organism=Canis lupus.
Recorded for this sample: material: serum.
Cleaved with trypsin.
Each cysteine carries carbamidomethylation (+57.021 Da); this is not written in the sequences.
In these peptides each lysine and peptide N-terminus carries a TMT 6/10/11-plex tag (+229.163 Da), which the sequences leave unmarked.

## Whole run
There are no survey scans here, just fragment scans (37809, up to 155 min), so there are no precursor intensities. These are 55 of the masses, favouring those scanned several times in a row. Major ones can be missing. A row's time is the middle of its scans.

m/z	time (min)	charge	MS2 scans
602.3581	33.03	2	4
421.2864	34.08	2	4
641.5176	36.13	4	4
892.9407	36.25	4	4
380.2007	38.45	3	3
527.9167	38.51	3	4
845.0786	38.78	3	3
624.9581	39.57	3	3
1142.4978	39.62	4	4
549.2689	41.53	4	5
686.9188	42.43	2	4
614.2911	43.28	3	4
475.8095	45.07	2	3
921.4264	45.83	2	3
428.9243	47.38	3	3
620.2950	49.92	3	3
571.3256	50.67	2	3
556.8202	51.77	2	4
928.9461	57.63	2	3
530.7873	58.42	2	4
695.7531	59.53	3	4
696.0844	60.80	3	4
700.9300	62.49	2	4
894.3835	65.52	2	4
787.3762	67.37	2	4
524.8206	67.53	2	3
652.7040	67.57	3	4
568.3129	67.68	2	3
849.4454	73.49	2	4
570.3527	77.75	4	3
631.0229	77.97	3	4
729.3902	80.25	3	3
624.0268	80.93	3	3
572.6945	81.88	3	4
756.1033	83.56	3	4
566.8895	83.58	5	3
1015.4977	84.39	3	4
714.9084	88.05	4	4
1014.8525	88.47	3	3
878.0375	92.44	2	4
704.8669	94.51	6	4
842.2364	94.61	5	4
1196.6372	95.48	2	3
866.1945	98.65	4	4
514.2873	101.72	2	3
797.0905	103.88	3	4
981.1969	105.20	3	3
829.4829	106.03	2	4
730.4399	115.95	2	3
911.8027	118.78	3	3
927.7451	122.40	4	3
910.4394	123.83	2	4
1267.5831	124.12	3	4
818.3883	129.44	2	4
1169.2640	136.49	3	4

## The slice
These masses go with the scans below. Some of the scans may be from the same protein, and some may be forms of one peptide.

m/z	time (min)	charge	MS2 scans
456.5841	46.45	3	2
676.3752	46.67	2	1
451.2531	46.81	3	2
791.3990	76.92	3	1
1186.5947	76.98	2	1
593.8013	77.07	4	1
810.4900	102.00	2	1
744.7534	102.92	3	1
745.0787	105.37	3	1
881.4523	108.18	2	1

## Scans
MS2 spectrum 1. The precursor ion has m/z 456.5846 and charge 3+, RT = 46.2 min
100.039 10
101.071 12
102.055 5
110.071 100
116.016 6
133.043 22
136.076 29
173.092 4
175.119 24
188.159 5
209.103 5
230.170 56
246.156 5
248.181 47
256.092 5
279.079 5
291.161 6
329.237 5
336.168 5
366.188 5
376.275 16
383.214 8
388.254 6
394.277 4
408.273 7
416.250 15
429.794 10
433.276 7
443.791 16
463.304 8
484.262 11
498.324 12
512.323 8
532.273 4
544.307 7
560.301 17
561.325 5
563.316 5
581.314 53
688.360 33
Ranking:
#1 W(ox)QQVPTHAR - 35%
Peak annotations: y1 (175.119) | y2 (246.156) | y3 (383.214) | y4 (484.262) | y5 (581.314) | y5(2+) (291.161) | b2 (560.301) | b3 (688.360) | y3-NH3 (366.188) | int. HA (209.103) | int. PTH (336.168) | imm(Q) (101.071) | imm(H) (110.071) | whole tag (230.170)

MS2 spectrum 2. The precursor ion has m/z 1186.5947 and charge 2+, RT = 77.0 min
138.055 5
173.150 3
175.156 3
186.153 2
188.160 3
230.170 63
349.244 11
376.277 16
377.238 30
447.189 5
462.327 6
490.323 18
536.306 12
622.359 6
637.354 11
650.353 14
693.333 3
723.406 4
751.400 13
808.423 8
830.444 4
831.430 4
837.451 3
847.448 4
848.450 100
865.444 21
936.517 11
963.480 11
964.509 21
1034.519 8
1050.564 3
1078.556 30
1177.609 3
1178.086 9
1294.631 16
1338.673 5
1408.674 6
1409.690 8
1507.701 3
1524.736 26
Ranking:
#1 FLCTGGVNPYADPNTCK - 99%
Peak annotations: y1 (376.277) | y2 (536.306) | y3 (637.354) | y5 (848.450) | y6 (963.480) | y7 (1034.519) | y9 (1294.631) | y10 (1408.674) | b1 (377.238) | b2 (490.323) | b3 (650.353) | b4 (751.400) | b5 (808.423) | b6 (865.444) | b7 (964.509) | b8 (1078.556) | b10 (1338.673) | b12 (1524.736) | y5-H2O (830.444) | y5-NH3 (831.430) | b12-NH3 (1507.701) | a1 (349.244) | a2 (462.327) | a3 (622.359) | a4 (723.406) | a6 (837.451) | a7 (936.517) | a8 (1050.564) | precursor-NH3(2+) (1178.086) | int. PYAD (447.189) | whole tag (230.170)

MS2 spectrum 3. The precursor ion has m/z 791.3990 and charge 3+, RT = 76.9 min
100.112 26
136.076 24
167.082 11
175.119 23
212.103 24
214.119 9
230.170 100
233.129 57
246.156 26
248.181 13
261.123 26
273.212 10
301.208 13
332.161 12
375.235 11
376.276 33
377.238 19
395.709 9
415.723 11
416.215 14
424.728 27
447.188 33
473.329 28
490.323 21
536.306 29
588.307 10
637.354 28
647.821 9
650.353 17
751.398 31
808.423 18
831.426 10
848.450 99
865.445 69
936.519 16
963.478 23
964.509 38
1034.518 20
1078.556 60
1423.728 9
Same neutral mass as scan 2, in a different charge state and at about the same time. The peaks in common include scan 2's b7, b8, y1, y2, y3, y5, y6 and y7.
Ranking:
#1 FLCTGGVNPYADPNTCK - 99%
Peak annotations: y1 (376.276) | y2 (536.306) | y3 (637.354) | y5 (848.450) | y5(2+) (424.728) | y6 (963.478) | y7 (1034.518) | y9(2+) (647.821) | b1 (377.238) | b2 (490.323) | b3 (650.353) | b4 (751.398) | b5 (808.423) | b6 (865.445) | b7 (964.509) | b8 (1078.556) | y5-NH3 (831.426) | y5-H2O(2+) (415.723) | y5-NH3(2+) (416.215) | a7 (936.519) | int. NP (212.103) | int. VN (214.119) | int. PY-CO (233.129) | int. PY (261.123) | int. PYA (332.161) | int. PYAD (447.188) | imm(Y) (136.076) | whole tag (230.170)

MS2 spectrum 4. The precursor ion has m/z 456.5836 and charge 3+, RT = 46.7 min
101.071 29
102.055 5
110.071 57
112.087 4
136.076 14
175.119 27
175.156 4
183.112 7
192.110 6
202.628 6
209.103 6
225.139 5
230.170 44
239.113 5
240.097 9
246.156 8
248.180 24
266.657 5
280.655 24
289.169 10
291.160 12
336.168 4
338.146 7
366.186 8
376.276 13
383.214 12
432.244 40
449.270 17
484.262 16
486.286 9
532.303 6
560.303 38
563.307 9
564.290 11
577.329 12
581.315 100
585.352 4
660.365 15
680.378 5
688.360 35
Ranking:
#1 W(ox)QQVPTHAR - 90%
Peak annotations: y1 (175.119) | y2 (246.156) | y3 (383.214) | y3(2+) (192.110) | y4 (484.262) | y5 (581.315) | y5(2+) (291.160) | y6 (680.378) | b1 (432.244) | b2 (560.303) | b3 (688.360) | y3-NH3 (366.186) | y5-H2O (563.307) | y5-NH3 (564.290) | a2 (532.303) | a3 (660.365) | int. HA (209.103) | int. TH (239.113) | int. PTH (336.168) | imm(Q) (101.071) | imm(H) (110.071) | imm(R-NH3) (112.087) | whole tag (230.170)

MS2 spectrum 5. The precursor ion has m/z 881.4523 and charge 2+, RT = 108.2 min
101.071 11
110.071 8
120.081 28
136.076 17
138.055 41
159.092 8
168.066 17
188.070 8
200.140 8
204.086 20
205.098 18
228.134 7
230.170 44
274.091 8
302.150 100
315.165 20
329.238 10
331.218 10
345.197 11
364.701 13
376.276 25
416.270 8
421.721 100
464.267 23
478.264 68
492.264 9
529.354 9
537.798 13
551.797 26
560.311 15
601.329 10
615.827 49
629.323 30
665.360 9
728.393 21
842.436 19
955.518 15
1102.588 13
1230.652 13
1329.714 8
Ranking:
#1 DFHVNLFQVMPW - 99%
Peak annotations: y1 (205.098) | y2 (302.150) | b1 (345.197) | b2 (492.264) | b3 (629.323) | b4 (728.393) | b5 (842.436) | b6 (955.518) | b6(2+) (478.264) | b7 (1102.588) | b7(2+) (551.797) | b8 (1230.652) | b8(2+) (615.827) | b9 (1329.714) | b9(2+) (665.360) | a2 (464.267) | a3 (601.329) | int. NL-CO (200.140) | int. NL (228.134) | imm(Q) (101.071) | imm(H) (110.071) | imm(F) (120.081) | imm(W) (159.092) | whole tag (230.170)

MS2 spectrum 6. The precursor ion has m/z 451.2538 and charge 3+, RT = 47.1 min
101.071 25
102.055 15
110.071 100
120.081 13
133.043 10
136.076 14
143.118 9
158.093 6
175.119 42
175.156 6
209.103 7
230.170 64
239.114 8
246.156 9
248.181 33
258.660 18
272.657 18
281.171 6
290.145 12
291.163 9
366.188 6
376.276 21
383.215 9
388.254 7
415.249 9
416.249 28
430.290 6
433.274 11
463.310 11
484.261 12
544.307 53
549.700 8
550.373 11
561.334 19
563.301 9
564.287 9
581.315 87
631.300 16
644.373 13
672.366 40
Relative to scan 4, this peptide measures about 15.99 Da lighter. Shared peaks include scan 4's y1, y2, y3, y4, y5 and y5(2+). Moved by the same mass: that scan's b1 to 416.249, b2 to 544.307, b3 to 672.366.
Ranking:
#1 WQQVPTHAR - 99%
Peak annotations: y1 (175.119) | y2 (246.156) | y3 (383.215) | y4 (484.261) | y5 (581.315) | y5(2+) (291.163) | b1 (416.249) | b2 (544.307) | b3 (672.366) | y1-NH3 (158.093) | y3-NH3 (366.188) | y5-H2O (563.301) | y5-NH3 (564.287) | a1 (388.254) | a3 (644.373) | int. HA (209.103) | int. TH (239.114) | imm(Q) (101.071) | imm(H) (110.071) | whole tag (230.170)

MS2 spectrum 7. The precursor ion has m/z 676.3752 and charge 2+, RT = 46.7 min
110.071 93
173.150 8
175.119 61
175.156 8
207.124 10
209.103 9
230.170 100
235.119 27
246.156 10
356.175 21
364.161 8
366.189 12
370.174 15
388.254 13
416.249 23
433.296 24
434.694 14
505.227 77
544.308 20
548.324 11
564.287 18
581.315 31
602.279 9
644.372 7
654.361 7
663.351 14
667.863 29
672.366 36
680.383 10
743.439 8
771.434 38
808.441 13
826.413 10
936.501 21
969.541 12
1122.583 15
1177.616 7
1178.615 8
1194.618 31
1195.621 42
The same neutral mass as scan 6, at another charge and at about the same time. The peaks in common include that scan's b1, b2, b3, y1, y2 and y5.
Ranking:
#1 WQQVPTHAR - 99%
Peak annotations: y1 (175.119) | y2 (246.156) | y5 (581.315) | y6 (680.383) | y7 (808.441) | y8 (936.501) | b1 (416.249) | b2 (544.308) | b3 (672.366) | b4 (771.434) | b6 (969.541) | y3-NH3 (366.189) | y5-NH3 (564.287) | y6-NH3 (663.351) | b3-H2O (654.361) | a1 (388.254) | a3 (644.372) | a4 (743.439) | precursor-NH3(2+) (667.863) | int. HA (209.103) | imm(H) (110.071) | whole tag (230.170)

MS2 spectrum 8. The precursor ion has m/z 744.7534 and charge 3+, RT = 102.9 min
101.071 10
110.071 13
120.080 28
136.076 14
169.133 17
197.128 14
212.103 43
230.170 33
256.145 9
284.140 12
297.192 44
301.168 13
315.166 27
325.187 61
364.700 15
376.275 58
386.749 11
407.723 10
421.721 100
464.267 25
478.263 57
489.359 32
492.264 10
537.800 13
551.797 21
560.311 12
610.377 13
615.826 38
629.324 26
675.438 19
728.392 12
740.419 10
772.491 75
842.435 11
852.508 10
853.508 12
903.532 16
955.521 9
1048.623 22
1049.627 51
Relative to scan 5, this peptide measures about 470.35 Da heavier. Shared peaks include scan 5's b2, b3, b4, b5, b6, b6(2+), b7(2+) and b8(2+). Shifted by that mass: scan 5's y1 to 675.438 (y3 here), y2 to 772.491 (y4 here).
Ranking:
#1 DFHVNLFQVMPWLK - 99%
Peak annotations: y1 (376.275) | y2 (489.359) | y3 (675.438) | y4 (772.491) | y4(2+) (386.749) | y5 (903.532) | b2 (492.264) | b3 (629.324) | b3(2+) (315.166) | b4 (728.392) | b4(2+) (364.700) | b5 (842.435) | b5(2+) (421.721) | b6 (955.521) | b6(2+) (478.263) | b7(2+) (551.797) | b8(2+) (615.826) | a2 (464.267) | int. PW-CO (256.145) | int. PW (284.140) | imm(Q) (101.071) | imm(H) (110.071) | imm(F) (120.080) | whole tag (230.170)

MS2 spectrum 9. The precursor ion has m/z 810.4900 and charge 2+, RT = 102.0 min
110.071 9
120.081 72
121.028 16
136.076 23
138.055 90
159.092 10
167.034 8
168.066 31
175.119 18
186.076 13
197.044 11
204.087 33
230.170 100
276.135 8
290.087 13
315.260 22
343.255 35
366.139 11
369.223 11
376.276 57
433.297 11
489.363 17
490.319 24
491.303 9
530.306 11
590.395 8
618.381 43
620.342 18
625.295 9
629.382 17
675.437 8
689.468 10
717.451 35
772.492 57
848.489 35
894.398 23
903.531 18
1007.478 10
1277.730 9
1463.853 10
Relative to scan 8, the neutral mass is about 612.27 Da lighter. The peaks in common include scan 8's y1, y2, y3, y4 and y5. Shifted by that mass: scan 8's b6 to 343.255 (b1 here).
Ranking:
#1 LFQVMPWLK - 99%
Peak annotations: y1 (376.276) | y2 (489.363) | y3 (675.437) | y4 (772.492) | y5 (903.531) | y8 (1277.730) | b1 (343.255) | b2 (490.319) | b3 (618.381) | b4 (717.451) | b5 (848.489) | a1 (315.260) | int. FQ (276.135) | imm(F) (120.081) | imm(W) (159.092) | whole tag (230.170)

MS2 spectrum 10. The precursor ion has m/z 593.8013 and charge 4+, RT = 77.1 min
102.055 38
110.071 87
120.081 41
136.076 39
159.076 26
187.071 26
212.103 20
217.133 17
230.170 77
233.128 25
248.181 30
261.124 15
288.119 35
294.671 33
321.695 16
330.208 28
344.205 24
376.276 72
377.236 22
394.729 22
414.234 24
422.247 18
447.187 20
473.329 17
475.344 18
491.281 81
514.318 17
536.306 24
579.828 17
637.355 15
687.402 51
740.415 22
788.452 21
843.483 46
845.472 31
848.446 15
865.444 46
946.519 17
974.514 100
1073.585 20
The same neutral mass as scan 3, in a different charge state and at about the same time. Shared peaks include scan 3's b1, b6, y1, y2, y3 and y5.
Ranking:
#1 FLCTGGVNPYADPNTCK - 90%
Peak annotations: y1 (376.276) | y2 (536.306) | y3 (637.355) | y5 (848.446) | b1 (377.236) | b6 (865.444) | int. PYAD (447.187) | imm(F) (120.081) | imm(Y) (136.076) | whole tag (230.170)

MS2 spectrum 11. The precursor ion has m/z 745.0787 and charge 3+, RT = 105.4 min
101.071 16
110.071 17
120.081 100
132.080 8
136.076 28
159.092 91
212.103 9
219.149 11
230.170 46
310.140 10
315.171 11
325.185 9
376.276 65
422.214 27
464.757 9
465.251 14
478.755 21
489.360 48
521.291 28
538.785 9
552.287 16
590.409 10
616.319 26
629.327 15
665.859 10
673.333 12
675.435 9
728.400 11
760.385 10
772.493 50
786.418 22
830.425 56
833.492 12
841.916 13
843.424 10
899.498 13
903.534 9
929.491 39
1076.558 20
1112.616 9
Relative to scan 8, this peptide measures about 0.98 Da heavier. The peaks in common include that scan's b3, b3(2+), b4, y1, y2, y3, y4 and y5. Moved by the same mass, divided by the ion's charge: scan 8's b5 to 843.424, b5(2+) to 422.214, b6(2+) to 478.755, b7(2+) to 552.287, b8(2+) to 616.319.
Ranking:
#1 DFHVN(deam)LFQVMPWLK - 99%
Peak annotations: y1 (376.276) | y2 (489.360) | y3 (675.435) | y4 (772.493) | y5 (903.534) | b3 (629.327) | b3(2+) (315.171) | b4 (728.400) | b5 (843.424) | b5(2+) (422.214) | b6(2+) (478.755) | b7(2+) (552.287) | b8(2+) (616.319) | b9(2+) (665.859) | b13(2+) (929.491) | imm(Q) (101.071) | imm(H) (110.071) | imm(F) (120.081) | imm(W) (159.092) | whole tag (230.170)

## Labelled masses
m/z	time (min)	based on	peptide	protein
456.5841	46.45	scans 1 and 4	W(ox)QQVPTHAR	CFB
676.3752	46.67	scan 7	WQQVPTHAR	CFB
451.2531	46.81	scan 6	WQQVPTHAR	CFB
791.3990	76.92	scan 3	FLCTGGVNPYADPNTCK	CFB
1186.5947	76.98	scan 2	FLCTGGVNPYADPNTCK	CFB
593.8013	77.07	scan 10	FLCTGGVNPYADPNTCK	CFB
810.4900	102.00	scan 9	LFQVMPWLK	CFB
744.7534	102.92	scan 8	DFHVNLFQVMPWLK	CFB
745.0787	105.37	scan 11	DFHVN(deam)LFQVMPWLK	CFB
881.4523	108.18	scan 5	DFHVNLFQVMPW	CFB

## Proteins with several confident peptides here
- Scans 2, 3, 4, 5, 6, 7, 8, 9, 10 and 11: 5 peptides of Complement factor B (CFB, A0A8I3NLH3). These scans cover residues 683-699 and 734-756 of its 767 residues. Scan 1 may belong here too.